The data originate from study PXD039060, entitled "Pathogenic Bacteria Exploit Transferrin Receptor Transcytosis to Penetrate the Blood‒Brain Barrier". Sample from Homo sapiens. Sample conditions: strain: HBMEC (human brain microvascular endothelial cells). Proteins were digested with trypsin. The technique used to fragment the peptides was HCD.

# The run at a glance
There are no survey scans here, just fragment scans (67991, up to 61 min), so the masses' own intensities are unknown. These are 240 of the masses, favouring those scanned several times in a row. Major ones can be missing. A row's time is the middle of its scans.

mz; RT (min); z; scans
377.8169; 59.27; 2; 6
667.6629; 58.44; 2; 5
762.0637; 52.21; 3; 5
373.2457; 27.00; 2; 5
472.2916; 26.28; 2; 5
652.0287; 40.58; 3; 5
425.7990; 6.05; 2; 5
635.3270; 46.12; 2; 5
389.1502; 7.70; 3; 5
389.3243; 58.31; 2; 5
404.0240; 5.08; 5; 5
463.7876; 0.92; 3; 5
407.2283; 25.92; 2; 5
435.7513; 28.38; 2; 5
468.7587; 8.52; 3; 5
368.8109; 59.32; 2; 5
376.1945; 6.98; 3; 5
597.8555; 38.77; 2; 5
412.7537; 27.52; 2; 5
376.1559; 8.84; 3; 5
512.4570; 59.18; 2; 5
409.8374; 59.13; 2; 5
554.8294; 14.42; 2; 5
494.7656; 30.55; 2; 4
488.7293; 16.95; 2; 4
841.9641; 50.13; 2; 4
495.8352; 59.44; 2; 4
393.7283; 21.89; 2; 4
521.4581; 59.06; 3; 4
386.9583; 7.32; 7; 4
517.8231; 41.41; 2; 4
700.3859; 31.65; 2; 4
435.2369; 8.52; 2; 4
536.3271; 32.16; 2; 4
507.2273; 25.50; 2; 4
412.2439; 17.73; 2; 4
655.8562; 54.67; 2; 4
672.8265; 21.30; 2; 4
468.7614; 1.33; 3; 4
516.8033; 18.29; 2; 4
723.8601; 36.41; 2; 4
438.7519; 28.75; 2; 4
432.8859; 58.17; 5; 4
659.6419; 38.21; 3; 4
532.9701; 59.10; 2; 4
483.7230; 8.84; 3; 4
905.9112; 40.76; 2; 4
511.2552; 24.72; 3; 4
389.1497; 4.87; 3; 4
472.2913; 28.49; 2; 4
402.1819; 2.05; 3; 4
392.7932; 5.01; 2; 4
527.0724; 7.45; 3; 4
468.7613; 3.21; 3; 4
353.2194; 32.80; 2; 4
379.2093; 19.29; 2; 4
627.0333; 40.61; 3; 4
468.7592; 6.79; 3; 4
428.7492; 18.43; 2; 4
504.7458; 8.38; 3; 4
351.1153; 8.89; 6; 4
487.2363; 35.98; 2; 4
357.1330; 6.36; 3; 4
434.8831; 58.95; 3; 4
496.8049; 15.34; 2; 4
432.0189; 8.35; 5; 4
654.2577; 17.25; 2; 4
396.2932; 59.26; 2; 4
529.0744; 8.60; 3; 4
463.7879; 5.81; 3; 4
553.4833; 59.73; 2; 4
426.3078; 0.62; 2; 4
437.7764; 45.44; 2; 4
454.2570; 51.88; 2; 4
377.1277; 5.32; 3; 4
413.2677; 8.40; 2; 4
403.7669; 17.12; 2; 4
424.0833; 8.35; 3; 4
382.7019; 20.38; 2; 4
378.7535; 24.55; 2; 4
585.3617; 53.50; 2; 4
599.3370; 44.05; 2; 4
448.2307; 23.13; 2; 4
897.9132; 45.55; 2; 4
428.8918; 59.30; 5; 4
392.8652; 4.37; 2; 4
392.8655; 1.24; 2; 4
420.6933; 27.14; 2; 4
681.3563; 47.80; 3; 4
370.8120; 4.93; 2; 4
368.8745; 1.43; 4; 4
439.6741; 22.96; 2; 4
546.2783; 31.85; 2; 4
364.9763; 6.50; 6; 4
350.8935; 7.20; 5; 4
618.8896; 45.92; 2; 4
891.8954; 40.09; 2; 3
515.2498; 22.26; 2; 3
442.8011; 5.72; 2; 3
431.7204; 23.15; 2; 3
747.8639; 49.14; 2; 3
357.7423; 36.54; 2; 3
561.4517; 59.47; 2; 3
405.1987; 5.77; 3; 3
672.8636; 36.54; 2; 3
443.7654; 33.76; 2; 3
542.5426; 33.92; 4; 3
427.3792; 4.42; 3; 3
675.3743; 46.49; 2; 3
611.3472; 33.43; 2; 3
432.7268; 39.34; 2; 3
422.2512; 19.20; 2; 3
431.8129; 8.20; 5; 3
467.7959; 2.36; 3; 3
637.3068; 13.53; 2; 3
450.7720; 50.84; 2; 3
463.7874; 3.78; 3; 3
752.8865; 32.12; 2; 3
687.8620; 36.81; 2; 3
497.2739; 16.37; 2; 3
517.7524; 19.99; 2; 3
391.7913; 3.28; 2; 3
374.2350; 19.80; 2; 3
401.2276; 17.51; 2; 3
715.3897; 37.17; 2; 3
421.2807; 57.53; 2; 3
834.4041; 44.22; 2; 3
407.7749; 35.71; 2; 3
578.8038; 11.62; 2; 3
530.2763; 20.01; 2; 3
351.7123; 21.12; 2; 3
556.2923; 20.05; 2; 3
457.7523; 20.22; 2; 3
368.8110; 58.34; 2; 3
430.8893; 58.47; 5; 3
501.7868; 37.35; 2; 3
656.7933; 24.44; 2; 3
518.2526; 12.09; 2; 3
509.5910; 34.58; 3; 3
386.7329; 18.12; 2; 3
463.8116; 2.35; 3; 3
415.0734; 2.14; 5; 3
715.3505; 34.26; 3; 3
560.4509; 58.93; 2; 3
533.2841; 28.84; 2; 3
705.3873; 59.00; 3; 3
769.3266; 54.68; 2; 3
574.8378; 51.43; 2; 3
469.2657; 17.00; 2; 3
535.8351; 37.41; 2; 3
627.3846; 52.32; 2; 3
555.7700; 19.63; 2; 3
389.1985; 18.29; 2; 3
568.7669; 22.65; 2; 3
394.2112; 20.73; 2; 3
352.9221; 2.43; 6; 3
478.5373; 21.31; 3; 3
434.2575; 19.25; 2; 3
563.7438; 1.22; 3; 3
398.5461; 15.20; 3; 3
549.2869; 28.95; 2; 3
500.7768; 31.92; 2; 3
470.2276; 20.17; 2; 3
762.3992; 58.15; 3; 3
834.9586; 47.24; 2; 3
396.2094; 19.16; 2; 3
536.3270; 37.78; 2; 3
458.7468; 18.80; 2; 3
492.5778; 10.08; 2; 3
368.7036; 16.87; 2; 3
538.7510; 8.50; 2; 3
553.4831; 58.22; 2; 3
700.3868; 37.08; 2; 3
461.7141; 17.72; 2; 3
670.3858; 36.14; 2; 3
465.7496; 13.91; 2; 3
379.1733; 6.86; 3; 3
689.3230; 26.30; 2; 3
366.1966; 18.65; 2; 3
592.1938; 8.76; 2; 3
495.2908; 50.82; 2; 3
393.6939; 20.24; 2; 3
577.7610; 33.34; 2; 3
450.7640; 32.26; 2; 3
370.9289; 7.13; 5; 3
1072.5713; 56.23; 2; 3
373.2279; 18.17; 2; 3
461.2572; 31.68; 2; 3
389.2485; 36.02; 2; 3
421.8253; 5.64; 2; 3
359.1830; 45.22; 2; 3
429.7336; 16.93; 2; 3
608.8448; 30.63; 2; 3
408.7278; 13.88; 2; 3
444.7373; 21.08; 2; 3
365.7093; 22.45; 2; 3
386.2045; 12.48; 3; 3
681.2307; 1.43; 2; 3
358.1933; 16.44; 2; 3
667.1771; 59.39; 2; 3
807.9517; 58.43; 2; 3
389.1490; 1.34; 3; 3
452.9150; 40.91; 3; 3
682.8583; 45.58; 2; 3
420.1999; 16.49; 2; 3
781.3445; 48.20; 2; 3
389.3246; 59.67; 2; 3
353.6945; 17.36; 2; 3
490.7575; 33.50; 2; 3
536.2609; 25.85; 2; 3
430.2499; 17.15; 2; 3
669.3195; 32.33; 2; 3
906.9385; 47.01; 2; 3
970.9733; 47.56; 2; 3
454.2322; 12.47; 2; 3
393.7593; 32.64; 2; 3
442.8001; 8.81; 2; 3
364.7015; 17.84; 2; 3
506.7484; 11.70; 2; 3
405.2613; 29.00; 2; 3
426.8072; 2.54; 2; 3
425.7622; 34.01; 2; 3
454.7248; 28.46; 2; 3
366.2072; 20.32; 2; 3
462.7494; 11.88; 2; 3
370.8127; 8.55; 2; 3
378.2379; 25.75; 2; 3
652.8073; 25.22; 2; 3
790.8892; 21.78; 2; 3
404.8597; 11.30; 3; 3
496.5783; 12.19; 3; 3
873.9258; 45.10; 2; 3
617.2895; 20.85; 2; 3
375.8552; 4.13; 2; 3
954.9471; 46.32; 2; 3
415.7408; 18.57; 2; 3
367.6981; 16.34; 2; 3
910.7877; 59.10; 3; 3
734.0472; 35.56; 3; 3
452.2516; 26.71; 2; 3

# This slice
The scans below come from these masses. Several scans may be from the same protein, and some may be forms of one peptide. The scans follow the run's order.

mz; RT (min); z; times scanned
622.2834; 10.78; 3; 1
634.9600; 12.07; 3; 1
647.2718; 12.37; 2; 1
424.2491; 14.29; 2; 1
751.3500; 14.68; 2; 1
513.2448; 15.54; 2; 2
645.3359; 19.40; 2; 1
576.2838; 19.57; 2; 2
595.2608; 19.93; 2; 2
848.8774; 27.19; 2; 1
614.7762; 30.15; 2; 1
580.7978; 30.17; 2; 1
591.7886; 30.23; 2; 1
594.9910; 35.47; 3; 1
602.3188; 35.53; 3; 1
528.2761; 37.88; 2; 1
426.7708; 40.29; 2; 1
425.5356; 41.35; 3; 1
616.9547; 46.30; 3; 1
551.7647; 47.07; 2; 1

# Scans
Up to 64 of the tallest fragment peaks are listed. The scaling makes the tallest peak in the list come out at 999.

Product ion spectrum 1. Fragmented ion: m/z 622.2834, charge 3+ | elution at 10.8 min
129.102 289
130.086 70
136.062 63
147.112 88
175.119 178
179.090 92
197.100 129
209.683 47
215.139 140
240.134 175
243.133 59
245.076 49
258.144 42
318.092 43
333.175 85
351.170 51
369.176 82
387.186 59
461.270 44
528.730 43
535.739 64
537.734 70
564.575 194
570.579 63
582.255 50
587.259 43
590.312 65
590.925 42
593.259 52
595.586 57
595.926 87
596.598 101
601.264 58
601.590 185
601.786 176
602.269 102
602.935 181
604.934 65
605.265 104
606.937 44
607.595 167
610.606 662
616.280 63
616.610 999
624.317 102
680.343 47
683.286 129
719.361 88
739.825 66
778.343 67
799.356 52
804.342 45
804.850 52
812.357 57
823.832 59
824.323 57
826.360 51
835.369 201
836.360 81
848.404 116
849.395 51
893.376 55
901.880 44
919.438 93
Top hit: EKEISDDEAEEEKGEK
Confidence: 99%
Explained peaks: y1-H2O at 129.102 | y1-NH3 at 130.086 | y1 at 147.112 | b2-H2O at 240.134 | b2 at 258.144 | int(SDD) at 318.092 | y3 at 333.175 | b3-H2O at 369.176 | b3 at 387.186 | y4 at 461.270 | y10 2+ at 582.255 | y5 at 590.312 | precursor-H2O 3+ at 616.280 | precursor-NH3 3+ at 616.610 | y12 2+ at 683.286 | y6 at 719.361 | y13 2+ at 739.825 | y14 2+ at 804.342 | y14 2+ 13C at 804.850 | y7 at 848.404 | y8 at 919.438

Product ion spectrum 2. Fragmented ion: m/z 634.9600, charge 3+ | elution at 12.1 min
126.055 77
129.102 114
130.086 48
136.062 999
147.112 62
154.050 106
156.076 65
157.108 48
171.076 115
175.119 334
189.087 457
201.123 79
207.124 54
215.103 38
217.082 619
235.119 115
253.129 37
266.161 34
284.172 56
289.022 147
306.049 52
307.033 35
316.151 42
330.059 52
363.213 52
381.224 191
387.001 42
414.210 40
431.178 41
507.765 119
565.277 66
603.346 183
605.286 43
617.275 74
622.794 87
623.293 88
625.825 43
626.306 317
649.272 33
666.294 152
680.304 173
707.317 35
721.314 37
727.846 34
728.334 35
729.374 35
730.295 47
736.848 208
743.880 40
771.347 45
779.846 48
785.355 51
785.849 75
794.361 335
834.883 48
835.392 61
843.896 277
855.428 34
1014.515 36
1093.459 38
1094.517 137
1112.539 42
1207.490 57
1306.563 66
Top hit: SEVDIDDDERPHNPHK
Confidence: 99%
Explained peaks: y1-H2O at 129.102 | y1-NH3 at 130.086 | y1 at 147.112 | a2 at 189.087 | int(PH-CO) at 207.124 | int(VD) at 215.103 | b2 at 217.082 | int(PH) at 235.119 | y2-H2O at 266.161 | y2 at 284.172 | b3 at 316.151 | y3-H2O at 363.213 | y3 at 381.224 | b4 at 431.178 | y8 2+ at 507.765 | y9 2+ at 565.277 | y10 2+ at 622.794 | y10 2+ 13C at 623.293 | y11 2+ at 680.304 | y12-H2O 2+ at 727.846 | y12-NH3 2+ at 728.334 | y6 at 729.374 | y12 2+ at 736.848 | y13-H2O 2+ at 785.355 | y13-NH3 2+ at 785.849 | y13 2+ at 794.361 | y14-H2O 2+ at 834.883 | y14-H2O 2+ 13C at 835.392 | y14 2+ at 843.896 | y8 at 1014.515

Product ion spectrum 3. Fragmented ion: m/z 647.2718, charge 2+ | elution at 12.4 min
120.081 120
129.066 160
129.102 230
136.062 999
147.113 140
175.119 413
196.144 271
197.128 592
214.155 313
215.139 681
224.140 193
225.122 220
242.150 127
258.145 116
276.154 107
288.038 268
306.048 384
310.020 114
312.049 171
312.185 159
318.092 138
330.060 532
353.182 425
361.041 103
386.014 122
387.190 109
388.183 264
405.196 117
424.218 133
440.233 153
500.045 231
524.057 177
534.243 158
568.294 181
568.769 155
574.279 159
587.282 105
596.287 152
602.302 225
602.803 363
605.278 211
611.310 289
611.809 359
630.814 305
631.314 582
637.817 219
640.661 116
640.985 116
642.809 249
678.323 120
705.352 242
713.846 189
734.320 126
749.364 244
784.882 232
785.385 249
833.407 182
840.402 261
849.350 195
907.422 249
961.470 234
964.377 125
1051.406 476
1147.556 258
Top hit: EISDDEAEEEK
Confidence: 99%
Explained peaks: y1-H2O at 129.102 | y1 at 147.113 | a2 at 215.139 | b2-H2O at 225.122 | y2-H2O at 258.145 | y2 at 276.154 | y3-H2O at 387.190 | y3 at 405.196 | y4 at 534.243 | y5 at 605.278 | y6 at 734.320 | y7 at 849.350 | y8 at 964.377 | y9 at 1051.406
Probable second peptide in the scan: QLQAAAAHWQQHQQHR (3+, m/z 646.66): y1 at 175.119 | b2 at 242.150 | y4 at 568.294 | y5 at 705.352 | y6 at 833.407 | y7 at 961.470 | y8 at 1147.556

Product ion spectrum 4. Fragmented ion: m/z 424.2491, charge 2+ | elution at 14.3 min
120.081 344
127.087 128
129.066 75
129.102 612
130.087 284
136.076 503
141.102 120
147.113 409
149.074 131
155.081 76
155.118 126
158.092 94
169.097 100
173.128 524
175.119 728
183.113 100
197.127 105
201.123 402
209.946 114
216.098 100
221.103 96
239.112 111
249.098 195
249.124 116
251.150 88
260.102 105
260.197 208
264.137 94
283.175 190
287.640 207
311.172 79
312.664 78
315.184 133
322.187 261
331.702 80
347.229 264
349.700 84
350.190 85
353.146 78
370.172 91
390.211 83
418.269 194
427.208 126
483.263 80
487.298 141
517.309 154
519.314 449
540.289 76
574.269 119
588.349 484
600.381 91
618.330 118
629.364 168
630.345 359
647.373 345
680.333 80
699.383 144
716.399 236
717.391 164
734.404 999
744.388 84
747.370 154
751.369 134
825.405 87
Top hit: LSQTASLK
Confidence: 99%
Explained peaks: y1-H2O at 129.102 | y1-NH3 at 130.087 | y1 at 147.113 | a2 at 173.128 | b2-H2O at 183.113 | b2 at 201.123 | int(SQ) at 216.098 | y2 at 260.197 | b3-H2O at 311.172 | y6-H2O 2+ at 315.184 | y3 at 347.229 | y4 at 418.269 | y5 at 519.314 | y6-H2O at 629.364 | y6-NH3 at 630.345 | y6 at 647.373 | y7-H2O at 716.399 | y7 at 734.404

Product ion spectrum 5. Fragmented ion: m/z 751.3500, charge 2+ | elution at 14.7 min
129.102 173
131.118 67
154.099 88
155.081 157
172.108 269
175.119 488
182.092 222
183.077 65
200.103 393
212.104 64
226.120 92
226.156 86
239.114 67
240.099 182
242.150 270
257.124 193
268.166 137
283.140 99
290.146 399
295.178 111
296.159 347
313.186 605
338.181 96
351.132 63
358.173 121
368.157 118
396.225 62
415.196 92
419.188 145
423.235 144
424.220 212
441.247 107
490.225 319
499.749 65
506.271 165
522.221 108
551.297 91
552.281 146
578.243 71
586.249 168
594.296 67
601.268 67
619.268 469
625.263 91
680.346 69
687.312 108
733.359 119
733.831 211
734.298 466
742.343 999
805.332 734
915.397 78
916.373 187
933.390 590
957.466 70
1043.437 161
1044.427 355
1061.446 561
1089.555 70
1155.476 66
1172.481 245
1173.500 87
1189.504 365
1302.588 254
Top hit: QALQQQADEAEDR
Confidence: 99%
Explained peaks: a2 at 172.108 | y1 at 175.119 | b2-H2O at 182.092 | b2-NH3 at 183.077 | b2 at 200.103 | int(LQ) at 242.150 | int(QQ) at 257.124 | y2 at 290.146 | b3-H2O at 295.178 | b3-NH3 at 296.159 | b3 at 313.186 | y3 at 419.188 | b4-H2O at 423.235 | b4-NH3 at 424.220 | b4 at 441.247 | y4 at 490.225 | y9-H2O 2+ at 522.221 | b5-H2O at 551.297 | b5-NH3 at 552.281 | y10-H2O 2+ at 586.249 | y5 at 619.268 | y12 2+ at 687.312 | y6 at 734.298 | precursor-H2O 2+ at 742.343 | y7 at 805.332 | y8 at 933.390 | y9-H2O at 1043.437 | y9-NH3 at 1044.427 | y9 at 1061.446 | y10-NH3 at 1172.481 | y10 at 1189.504 | y11 at 1302.588

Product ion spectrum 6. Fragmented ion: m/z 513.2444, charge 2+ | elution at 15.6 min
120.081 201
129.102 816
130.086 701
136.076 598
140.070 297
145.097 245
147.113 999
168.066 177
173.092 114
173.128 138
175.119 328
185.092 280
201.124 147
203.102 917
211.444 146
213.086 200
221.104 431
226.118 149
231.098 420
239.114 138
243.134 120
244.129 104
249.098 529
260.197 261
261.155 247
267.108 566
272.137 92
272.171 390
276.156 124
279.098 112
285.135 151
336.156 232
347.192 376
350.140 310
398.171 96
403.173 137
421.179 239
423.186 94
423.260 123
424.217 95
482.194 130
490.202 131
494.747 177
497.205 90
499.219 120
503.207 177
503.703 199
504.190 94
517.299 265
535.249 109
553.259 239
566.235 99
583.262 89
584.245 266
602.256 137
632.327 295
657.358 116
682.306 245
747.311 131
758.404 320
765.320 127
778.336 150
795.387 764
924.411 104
Top hit: ETLEEYNK
Confidence: 99%
Explained peaks: y1-H2O at 129.102 | y1-NH3 at 130.086 | Y immonium at 136.076 | y1 at 147.113 | a2 at 203.102 | b2-H2O at 213.086 | b2 at 231.098 | y2-NH3 at 244.129 | y2 at 261.155 | y3 at 424.217 | y4-H2O at 535.249 | y4 at 553.259 | b5-H2O at 584.245 | b5 at 602.256 | y5 at 682.306 | b6-H2O at 747.311 | b6 at 765.320 | y6 at 795.387

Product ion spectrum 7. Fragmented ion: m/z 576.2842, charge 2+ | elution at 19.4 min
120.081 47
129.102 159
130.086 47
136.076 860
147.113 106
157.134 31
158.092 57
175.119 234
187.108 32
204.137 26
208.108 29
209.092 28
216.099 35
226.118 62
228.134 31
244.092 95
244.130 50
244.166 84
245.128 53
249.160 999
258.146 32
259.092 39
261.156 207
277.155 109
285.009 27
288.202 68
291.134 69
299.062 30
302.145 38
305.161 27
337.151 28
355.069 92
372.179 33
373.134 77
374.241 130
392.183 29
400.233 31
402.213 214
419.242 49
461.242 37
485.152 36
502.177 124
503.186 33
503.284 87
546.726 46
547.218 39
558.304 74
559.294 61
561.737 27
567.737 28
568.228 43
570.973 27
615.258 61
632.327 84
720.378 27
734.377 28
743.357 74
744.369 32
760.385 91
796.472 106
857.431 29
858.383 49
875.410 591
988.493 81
Top hit: YIDQEELNK
Confidence: 99%
Explained peaks: y1-H2O at 129.102 | y1-NH3 at 130.086 | Y immonium at 136.076 | y1 at 147.113 | int(DQ-CO) at 216.099 | int(LN) at 228.134 | int(DQ) at 244.092 | y2-NH3 at 244.130 | a2 at 249.160 | int(EE) at 259.092 | y2 at 261.156 | b2 at 277.155 | y6-NH3 2+ at 372.179 | int(DQE) at 373.134 | y3 at 374.241 | b3 at 392.183 | int(DQEE) at 502.177 | y4 at 503.284 | y5 at 632.327 | y6-NH3 at 743.357 | y6 at 760.385 | y7-NH3 at 858.383 | y7 at 875.410 | y8 at 988.493

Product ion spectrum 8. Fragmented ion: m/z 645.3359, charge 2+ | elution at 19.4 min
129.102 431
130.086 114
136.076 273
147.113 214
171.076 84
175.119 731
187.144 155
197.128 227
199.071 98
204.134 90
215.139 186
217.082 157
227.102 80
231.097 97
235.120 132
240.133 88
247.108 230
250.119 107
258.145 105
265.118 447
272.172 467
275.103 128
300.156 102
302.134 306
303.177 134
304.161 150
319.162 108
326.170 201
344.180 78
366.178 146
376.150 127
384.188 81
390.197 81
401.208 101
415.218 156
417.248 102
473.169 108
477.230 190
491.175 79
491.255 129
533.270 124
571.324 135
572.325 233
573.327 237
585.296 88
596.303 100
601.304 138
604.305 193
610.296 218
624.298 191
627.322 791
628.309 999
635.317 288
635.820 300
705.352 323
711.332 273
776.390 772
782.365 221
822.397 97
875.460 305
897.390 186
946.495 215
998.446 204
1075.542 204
Top hit: ITEAVATATEQR
Confidence: 90%
Explained peaks: y1 at 175.119 | a2 at 187.144 | b2-H2O at 197.128 | b2 at 215.139 | int(EAV) at 300.156 | int(TEA) at 302.134 | y2 at 303.177 | b3-H2O at 326.170 | b3 at 344.180 | b4 at 415.218 | y4 at 533.270 | y5 at 604.305 | y6 at 705.352 | y7 at 776.390 | y8 at 875.460 | y9 at 946.495 | y10 at 1075.542

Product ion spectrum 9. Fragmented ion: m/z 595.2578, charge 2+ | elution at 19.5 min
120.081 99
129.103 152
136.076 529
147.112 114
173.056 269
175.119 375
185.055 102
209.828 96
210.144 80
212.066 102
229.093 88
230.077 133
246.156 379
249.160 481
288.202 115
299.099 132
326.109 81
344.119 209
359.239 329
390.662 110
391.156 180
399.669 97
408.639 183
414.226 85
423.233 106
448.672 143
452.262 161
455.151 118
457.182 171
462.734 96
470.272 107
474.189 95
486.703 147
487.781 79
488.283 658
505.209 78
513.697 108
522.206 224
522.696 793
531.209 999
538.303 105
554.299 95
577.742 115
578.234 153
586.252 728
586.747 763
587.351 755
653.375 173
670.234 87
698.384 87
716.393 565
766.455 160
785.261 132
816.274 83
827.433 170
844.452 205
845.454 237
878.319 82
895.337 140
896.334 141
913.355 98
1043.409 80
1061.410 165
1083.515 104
Top hit: YIDQEELNK with a calcium ion in place of two protons (+37.947 Da); the site is not settled
Confidence: 35%
Also possible: something else (65%)
Explained peaks: y1-H2O at 129.103 | Y immonium at 136.076 | y1 at 147.112 | a2 at 249.160 | y6-H2O 2+ at 390.662 | y6-NH3 2+ at 391.156 | y6 2+ at 399.669 | y7-NH3 2+ at 448.672 | y7 2+ at 457.182 | y8-NH3 2+ at 505.209 | precursor-H2O 2+ at 586.252 | precursor-NH3 2+ at 586.747 | b6 at 816.274 | y7-H2O at 895.337 | y7-NH3 at 896.334 | y7 at 913.355

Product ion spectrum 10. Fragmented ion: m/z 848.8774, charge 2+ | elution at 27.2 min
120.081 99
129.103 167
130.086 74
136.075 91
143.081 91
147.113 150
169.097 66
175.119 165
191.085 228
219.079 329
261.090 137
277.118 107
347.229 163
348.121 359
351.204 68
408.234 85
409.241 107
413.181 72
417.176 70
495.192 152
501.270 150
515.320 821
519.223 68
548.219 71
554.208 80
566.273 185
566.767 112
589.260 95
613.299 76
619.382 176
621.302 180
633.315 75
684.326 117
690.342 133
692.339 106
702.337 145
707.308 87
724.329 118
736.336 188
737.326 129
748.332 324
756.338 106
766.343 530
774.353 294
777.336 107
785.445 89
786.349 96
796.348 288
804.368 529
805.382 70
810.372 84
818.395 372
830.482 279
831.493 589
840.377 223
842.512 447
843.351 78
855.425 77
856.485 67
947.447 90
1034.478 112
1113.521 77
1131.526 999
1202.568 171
Top hit: SMEFAPSEGAGTQDAAK
Confidence: 99%
Explained peaks: F immonium at 120.081 | y1-H2O at 129.103 | y1-NH3 at 130.086 | y1 at 147.113 | a2 at 191.085 | b2 at 219.079 | b3 at 348.121 | b4 at 495.192 | b5-H2O at 548.219 | y12 2+ at 566.273 | y6 at 633.315 | y7 at 690.342 | y16-H2O 2+ at 796.348 | y9 at 818.395 | precursor-NH3 2+ at 840.377 | y10 at 947.447 | y11 at 1034.478 | y12-H2O at 1113.521 | y12 at 1131.526 | y13 at 1202.568

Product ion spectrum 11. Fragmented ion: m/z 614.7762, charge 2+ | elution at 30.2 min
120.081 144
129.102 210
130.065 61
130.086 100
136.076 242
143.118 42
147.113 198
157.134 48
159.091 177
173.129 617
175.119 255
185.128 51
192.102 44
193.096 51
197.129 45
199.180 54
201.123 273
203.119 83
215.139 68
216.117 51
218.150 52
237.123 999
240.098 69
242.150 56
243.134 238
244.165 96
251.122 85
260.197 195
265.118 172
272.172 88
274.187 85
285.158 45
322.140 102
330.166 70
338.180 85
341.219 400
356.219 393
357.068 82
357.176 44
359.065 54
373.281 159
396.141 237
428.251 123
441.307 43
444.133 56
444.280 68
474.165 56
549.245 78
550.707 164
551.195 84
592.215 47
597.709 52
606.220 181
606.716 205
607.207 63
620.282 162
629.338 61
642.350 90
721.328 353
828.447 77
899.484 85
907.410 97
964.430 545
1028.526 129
Top hit: TYGWTANMER
Confidence: 99%
Explained peaks: Y immonium at 136.076 | W immonium at 159.091 | y1 at 175.119 | a2 at 237.123 | b2 at 265.118 | b3 at 322.140 | y4 at 549.245 | y5 at 620.282 | y6 at 721.328 | y7 at 907.410 | y8 at 964.430

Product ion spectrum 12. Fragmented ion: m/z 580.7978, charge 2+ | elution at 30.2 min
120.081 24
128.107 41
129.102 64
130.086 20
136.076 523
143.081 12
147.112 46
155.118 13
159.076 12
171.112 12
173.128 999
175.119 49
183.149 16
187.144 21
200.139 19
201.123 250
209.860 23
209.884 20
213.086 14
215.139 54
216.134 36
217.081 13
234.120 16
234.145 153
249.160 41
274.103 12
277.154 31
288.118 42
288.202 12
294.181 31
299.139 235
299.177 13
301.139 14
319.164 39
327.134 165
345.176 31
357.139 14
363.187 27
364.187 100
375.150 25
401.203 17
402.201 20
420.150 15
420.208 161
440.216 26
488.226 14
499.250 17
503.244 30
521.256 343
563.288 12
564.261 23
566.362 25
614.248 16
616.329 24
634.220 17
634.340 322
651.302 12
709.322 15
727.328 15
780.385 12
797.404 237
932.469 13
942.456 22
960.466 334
Top hit: SIYYITGESK
Confidence: 99%
Explained peaks: y1-H2O at 129.102 | y1-NH3 at 130.086 | Y immonium at 136.076 | y1 at 147.112 | int(TG) at 159.076 | a2 at 173.128 | int(IT-CO) at 187.144 | b2 at 201.123 | int(IT) at 215.139 | y2-H2O at 216.134 | int(ES) at 217.081 | y2 at 234.145 | int(IY-CO) at 249.160 | int(GES) at 274.103 | int(IY) at 277.154 | int(TGE) at 288.118 | int(YY-CO) at 299.139 | int(YY) at 327.134 | y3-H2O at 345.176 | y3 at 363.187 | b3 at 364.187 | int(TGES) at 375.150 | int(ITGE) at 401.203 | y4-H2O at 402.201 | y4 at 420.208 | int(IYY) at 440.216 | y5-H2O at 503.244 | y5 at 521.256 | y6-H2O at 616.329 | y6 at 634.340 | b7-H2O at 780.385 | y7 at 797.404 | y8-H2O at 942.456 | y8 at 960.466

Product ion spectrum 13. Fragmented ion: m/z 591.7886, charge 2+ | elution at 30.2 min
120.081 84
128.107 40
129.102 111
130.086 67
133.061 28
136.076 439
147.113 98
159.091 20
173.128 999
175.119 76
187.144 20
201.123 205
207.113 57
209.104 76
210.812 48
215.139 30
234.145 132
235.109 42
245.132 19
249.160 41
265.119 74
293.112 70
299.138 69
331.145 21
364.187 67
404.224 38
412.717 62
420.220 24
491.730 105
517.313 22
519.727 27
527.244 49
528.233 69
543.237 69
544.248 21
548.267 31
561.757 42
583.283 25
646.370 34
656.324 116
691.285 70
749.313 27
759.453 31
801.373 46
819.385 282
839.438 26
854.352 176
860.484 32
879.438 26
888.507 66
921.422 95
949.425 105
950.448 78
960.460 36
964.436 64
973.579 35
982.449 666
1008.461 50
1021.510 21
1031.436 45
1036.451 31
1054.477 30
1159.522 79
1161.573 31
Relative to scan 12, this peptide measures about 21.98 Da heavier. Shared peaks include scan 12's b2, b3, y1 and y2. Shifted by that mass: that scan's y5 to 543.237, y6 to 656.324, y7 to 819.385, y8 to 982.449.
Top hit: SIYYITGESK plus a sodium ion in place of a proton (+21.982 Da), site not determined
Confidence: 90%
Explained peaks: y1-H2O at 129.102 | y1-NH3 at 130.086 | Y immonium at 136.076 | y1 at 147.113 | a2 at 173.128 | int(IT-CO) at 187.144 | b2 at 201.123 | int(IT) at 215.139 | y2 at 234.145 | b3 at 364.187 | y8 2+ at 491.730 | b4 at 527.244 | y5 at 543.237 | y9 2+ at 548.267 | y6 at 656.324 | y7-H2O at 801.373 | y7 at 819.385 | b8 at 949.425 | y8-H2O at 964.436 | y8 at 982.449 | a9 at 1008.461 | b9 at 1036.451

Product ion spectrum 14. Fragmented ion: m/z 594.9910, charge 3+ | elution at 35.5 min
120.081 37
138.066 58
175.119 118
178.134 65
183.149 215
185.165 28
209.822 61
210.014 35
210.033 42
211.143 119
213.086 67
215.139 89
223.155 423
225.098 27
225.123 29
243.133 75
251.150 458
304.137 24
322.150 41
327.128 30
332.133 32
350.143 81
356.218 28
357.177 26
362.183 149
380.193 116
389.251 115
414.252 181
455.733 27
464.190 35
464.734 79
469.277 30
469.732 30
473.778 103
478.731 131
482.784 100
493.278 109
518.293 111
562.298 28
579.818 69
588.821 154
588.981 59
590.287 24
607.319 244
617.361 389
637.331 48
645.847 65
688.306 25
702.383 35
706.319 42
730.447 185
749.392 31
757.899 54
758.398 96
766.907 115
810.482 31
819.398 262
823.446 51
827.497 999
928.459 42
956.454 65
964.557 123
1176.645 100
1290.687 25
Top hit: HLEINPDHPIVETLR
Confidence: 99%
Explained peaks: y1 at 175.119 | int(PI-CO) at 183.149 | int(PI) at 211.143 | int(PD) at 213.086 | int(TL) at 215.139 | a2 at 223.155 | int(LE-H2O) at 225.123 | int(LE) at 243.133 | b2 at 251.150 | int(NPD) at 327.128 | int(PDH) at 350.143 | int(LEI) at 356.218 | int(EIN) at 357.177 | b3-H2O at 362.183 | b3 at 380.193 | y3 at 389.251 | y7 2+ at 414.252 | int(NPDH) at 464.190 | b8-H2O 2+ at 469.732 | y8-H2O 2+ at 473.778 | b8 2+ at 478.731 | y8 2+ at 482.784 | b4 at 493.278 | y4 at 518.293 | y10-H2O 2+ at 579.818 | y10 2+ at 588.821 | precursor-H2O 3+ at 588.981 | b5-NH3 at 590.287 | b5 at 607.319 | y5 at 617.361 | y11-NH3 2+ at 637.331 | y11 2+ at 645.847 | y12 2+ at 702.383 | y6 at 730.447 | y13-H2O 2+ at 757.899 | y13-NH3 2+ at 758.398 | y13 2+ at 766.907 | b7 at 819.398 | y14 2+ at 823.446 | y7 at 827.497 | a8 at 928.459 | b8 at 956.454 | y8 at 964.557 | y10 at 1176.645 | y11 at 1290.687

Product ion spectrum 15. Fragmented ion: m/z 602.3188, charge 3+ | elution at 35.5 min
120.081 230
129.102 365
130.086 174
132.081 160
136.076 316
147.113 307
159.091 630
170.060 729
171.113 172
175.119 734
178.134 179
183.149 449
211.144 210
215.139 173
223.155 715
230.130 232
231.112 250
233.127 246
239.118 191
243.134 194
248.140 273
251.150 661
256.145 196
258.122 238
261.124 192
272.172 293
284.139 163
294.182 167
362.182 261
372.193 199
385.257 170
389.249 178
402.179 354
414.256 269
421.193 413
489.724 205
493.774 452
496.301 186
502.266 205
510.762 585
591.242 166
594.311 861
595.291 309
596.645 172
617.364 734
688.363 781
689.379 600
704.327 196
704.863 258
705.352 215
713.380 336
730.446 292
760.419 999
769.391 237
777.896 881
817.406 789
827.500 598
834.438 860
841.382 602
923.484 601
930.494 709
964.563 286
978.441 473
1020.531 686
Against scan 14, the neutral mass is about 21.98 Da heavier. Shared peaks include scan 14's b2, y1, y3, y5, y6, y7, y7 2+ and y8. Moved by the same mass, divided by the ion's charge: scan 14's b7 to 841.382, b8 to 978.441, b8 2+ to 489.724, y12 2+ to 713.380, y13 2+ to 777.896.
Top hit: HLEINPDHPIVETLR plus a sodium ion in place of a proton (+21.982 Da), site not determined
Confidence: 90%
Explained peaks: y1 at 175.119 | a2 at 223.155 | b2 at 251.150 | b3-H2O at 362.182 | y3 at 389.249 | y7 2+ at 414.256 | b7 2+ at 421.193 | b8 2+ at 489.724 | precursor-NH3 3+ at 596.645 | y5 at 617.364 | y12-NH3 2+ at 704.863 | y12 2+ at 713.380 | y6 at 730.446 | y13-NH3 2+ at 769.391 | y13 2+ at 777.896 | y7 at 827.500 | y14 2+ at 834.438 | b7 at 841.382 | y8 at 964.563 | b8 at 978.441

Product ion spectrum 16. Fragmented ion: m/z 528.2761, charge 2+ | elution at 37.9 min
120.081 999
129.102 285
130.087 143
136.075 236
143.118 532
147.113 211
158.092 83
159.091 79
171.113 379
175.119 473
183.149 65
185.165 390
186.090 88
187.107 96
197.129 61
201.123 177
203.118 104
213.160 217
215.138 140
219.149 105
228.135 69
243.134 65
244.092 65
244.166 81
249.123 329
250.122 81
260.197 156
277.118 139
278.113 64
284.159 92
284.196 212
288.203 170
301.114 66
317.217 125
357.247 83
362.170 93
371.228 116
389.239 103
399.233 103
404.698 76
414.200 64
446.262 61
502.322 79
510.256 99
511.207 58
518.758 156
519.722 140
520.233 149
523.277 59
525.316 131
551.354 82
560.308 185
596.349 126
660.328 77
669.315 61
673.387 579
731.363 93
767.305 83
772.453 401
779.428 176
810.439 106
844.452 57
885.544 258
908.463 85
Top hit: FENYIELK
Confidence: 90%
Explained peaks: F immonium at 120.081 | y1-H2O at 129.102 | y1-NH3 at 130.087 | Y immonium at 136.075 | y1 at 147.113 | a2 at 249.123 | y2 at 260.197 | b2 at 277.118 | y3-H2O at 371.228 | y3 at 389.239 | y4 at 502.322 | y6 at 779.428 | y7 at 908.463

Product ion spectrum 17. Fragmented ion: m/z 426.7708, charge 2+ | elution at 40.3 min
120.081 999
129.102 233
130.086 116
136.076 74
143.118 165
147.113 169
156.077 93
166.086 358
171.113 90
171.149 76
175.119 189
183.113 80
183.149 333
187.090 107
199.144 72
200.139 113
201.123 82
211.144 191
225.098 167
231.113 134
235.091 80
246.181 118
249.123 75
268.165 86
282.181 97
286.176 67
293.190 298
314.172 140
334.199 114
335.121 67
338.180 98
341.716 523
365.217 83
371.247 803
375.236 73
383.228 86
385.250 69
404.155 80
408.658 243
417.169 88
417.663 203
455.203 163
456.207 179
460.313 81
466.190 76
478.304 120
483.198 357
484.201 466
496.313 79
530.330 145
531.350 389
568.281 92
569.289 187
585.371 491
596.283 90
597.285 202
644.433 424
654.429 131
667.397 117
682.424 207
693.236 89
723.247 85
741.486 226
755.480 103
Top hit: GIPPLSLR
Confidence: 95%
Explained peaks: a2 at 143.118 | b2 at 171.113 | y1 at 175.119 | b3 at 268.165 | y5 2+ at 293.190 | y6 2+ at 341.716 | b4 at 365.217 | y3 at 375.236 | b5 at 478.304 | y5 at 585.371 | y6 at 682.424

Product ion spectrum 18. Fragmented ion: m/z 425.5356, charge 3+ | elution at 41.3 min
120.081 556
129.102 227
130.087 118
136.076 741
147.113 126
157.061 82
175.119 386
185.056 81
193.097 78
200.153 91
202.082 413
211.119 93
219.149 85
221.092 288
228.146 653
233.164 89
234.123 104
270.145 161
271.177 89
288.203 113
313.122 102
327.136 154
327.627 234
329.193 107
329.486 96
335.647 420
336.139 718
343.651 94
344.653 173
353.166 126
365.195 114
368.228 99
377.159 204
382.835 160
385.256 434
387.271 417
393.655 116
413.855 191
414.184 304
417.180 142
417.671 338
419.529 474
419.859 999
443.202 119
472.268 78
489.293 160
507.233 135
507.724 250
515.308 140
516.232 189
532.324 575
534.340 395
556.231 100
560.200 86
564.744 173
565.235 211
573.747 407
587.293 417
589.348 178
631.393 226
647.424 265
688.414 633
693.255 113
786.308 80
Top hit: RAPFDLFENK with a calcium ion in place of two protons (+37.947 Da); the site is not settled
Confidence: 90%
Explained peaks: F immonium at 120.081 | y1-H2O at 129.102 | y1-NH3 at 130.087 | y1 at 147.113 | a2 at 200.153 | b2-NH3 at 211.119 | b2 at 228.146 | b5 2+ at 313.122 | y6-NH3 2+ at 393.655 | precursor-H2O 3+ at 419.529 | precursor-NH3 3+ at 419.859 | b7 2+ at 443.202 | b4 at 472.268 | b8 2+ at 507.724 | b9-NH3 2+ at 556.231 | b9 2+ at 564.744 | y6-NH3 at 786.308

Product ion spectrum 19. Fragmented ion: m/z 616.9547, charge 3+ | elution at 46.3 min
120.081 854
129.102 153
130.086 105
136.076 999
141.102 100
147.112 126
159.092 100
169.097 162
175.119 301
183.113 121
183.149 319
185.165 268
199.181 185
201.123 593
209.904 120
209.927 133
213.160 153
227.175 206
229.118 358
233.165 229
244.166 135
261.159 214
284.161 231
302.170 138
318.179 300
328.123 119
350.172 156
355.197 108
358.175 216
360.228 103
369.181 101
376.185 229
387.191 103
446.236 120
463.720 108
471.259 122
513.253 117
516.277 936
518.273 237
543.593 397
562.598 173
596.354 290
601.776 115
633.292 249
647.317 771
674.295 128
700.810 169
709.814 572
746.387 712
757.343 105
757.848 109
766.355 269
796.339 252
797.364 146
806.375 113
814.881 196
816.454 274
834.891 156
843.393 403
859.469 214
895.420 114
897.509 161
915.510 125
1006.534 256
Top hit: YGPIADVSIVYDQQSR and a calcium ion in place of two protons (+37.947 Da), position not fixed by the fragments
Confidence: 90%
Explained peaks: Y immonium at 136.076 | y1 at 175.119 | y4 at 518.273 | y14 3+ at 543.593 | y15 3+ at 562.598 | y5 at 633.292 | y11 2+ at 674.295 | y12-H2O 2+ at 700.810 | y12 2+ at 709.814 | y13-H2O 2+ at 757.343 | y13-NH3 2+ at 757.848 | y13 2+ at 766.355 | y14-NH3 2+ at 806.375 | y14 2+ at 814.881 | y15 2+ at 843.393 | y7 at 895.420

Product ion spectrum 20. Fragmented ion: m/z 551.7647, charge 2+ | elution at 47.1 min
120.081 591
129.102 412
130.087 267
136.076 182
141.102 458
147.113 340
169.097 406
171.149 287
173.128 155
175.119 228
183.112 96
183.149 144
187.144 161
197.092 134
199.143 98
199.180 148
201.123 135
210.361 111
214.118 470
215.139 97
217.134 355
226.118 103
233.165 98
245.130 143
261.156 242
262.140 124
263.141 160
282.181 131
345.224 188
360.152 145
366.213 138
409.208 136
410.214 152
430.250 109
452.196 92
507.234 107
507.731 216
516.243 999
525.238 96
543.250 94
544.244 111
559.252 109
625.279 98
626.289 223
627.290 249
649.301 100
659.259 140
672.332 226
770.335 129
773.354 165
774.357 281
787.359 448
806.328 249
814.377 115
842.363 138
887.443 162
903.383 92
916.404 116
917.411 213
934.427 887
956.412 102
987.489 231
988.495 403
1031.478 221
Top hit: APFDLFENK with a sodium ion in place of a proton (+21.982 Da) (unlocalised)
Confidence: 90%
Explained peaks: F immonium at 120.081 | y1-H2O at 129.102 | y1-NH3 at 130.087 | a2 at 141.102 | y1 at 147.113 | b2 at 169.097 | int(PF-CO) at 217.134 | int(PF) at 245.130 | y2 at 261.156 | y8-H2O 2+ at 507.234 | y8-NH3 2+ at 507.731 | y8 2+ at 516.243 | precursor-NH3 2+ at 543.250 | y4 at 559.252 | y5 at 672.332 | y6-NH3 at 770.335 | y6 at 787.359 | a7 at 814.377 | b7 at 842.363 | y7 at 934.427 | b8 at 956.412 | y8 at 1031.478

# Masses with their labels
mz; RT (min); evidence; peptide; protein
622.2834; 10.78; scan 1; EKEISDDEAEEEKGEK; HSP90AB1
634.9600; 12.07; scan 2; SEVDIDDDERPHNPHK; CWC27
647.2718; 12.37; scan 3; EISDDEAEEEK; HSP90AB1 (or a close relative)
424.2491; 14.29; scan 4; LSQTASLK; EXOC2
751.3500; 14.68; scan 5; QALQQQADEAEDR; TPM4
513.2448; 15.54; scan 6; ETLEEYNK; CUX1
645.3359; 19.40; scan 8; ITEAVATATEQR; CUX1
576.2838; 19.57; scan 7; YIDQEELNK; HSP90AB1 (or a close relative)
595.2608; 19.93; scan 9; YIDQEELNK plus a calcium ion in place of two protons (+37.947 Da), site not determined (only a guess); HSP90AB1 (or a close relative), if the peptide is right
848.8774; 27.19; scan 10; SMEFAPSEGAGTQDAAK; CUX1
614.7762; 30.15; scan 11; TYGWTANMER; HSP90AB1 (or a close relative)
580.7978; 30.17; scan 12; SIYYITGESK; HSP90AB1 (or a close relative)
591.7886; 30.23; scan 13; SIYYITGESK plus a sodium ion in place of a proton (+21.982 Da), site not determined; HSP90AB1 (or a close relative)
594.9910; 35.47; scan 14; HLEINPDHPIVETLR; HSP90AB1
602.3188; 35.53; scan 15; HLEINPDHPIVETLR with a sodium ion in place of a proton (+21.982 Da); the site is not settled; HSP90AB1
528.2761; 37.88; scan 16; FENYIELK; EXOC2
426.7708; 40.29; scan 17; GIPPLSLR; EXOC2
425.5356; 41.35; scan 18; RAPFDLFENK + a calcium ion in place of two protons (+37.947 Da) (site open); HSP90AB1 (or a close relative)
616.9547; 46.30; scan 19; YGPIADVSIVYDQQSR, carrying a calcium ion in place of two protons (+37.947 Da) at an undetermined site; TRA2B
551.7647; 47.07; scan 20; APFDLFENK with a sodium ion in place of a proton (+21.982 Da) (unlocalised); HSP90AB1 (or a close relative)

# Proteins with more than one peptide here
- Scans 1, 3, 7, 11, 12, 13, 14, 15, 18 and 20: 8 peptides of Heat shock protein HSP 90-beta (HSP90AB1, P08238). These scans cover residues 222-237, 276-284, 338-347, 482-491, 595-604 and 625-639 of its 724 residues. 6 of the peptides could also come from a close relative. Scan 9 may belong here too.
- Scans 4, 16 and 17: 3 peptides of Exocyst complex component 2 (EXOC2, Q96KP1). These scans cover residues 123-130, 421-428 and 760-767 of its 924 residues.
- Scans 6, 8 and 10: 3 peptides of Protein CASP (CUX1, Q13948). These scans cover residues 131-138, 374-390 and 428-439 of its 678 residues.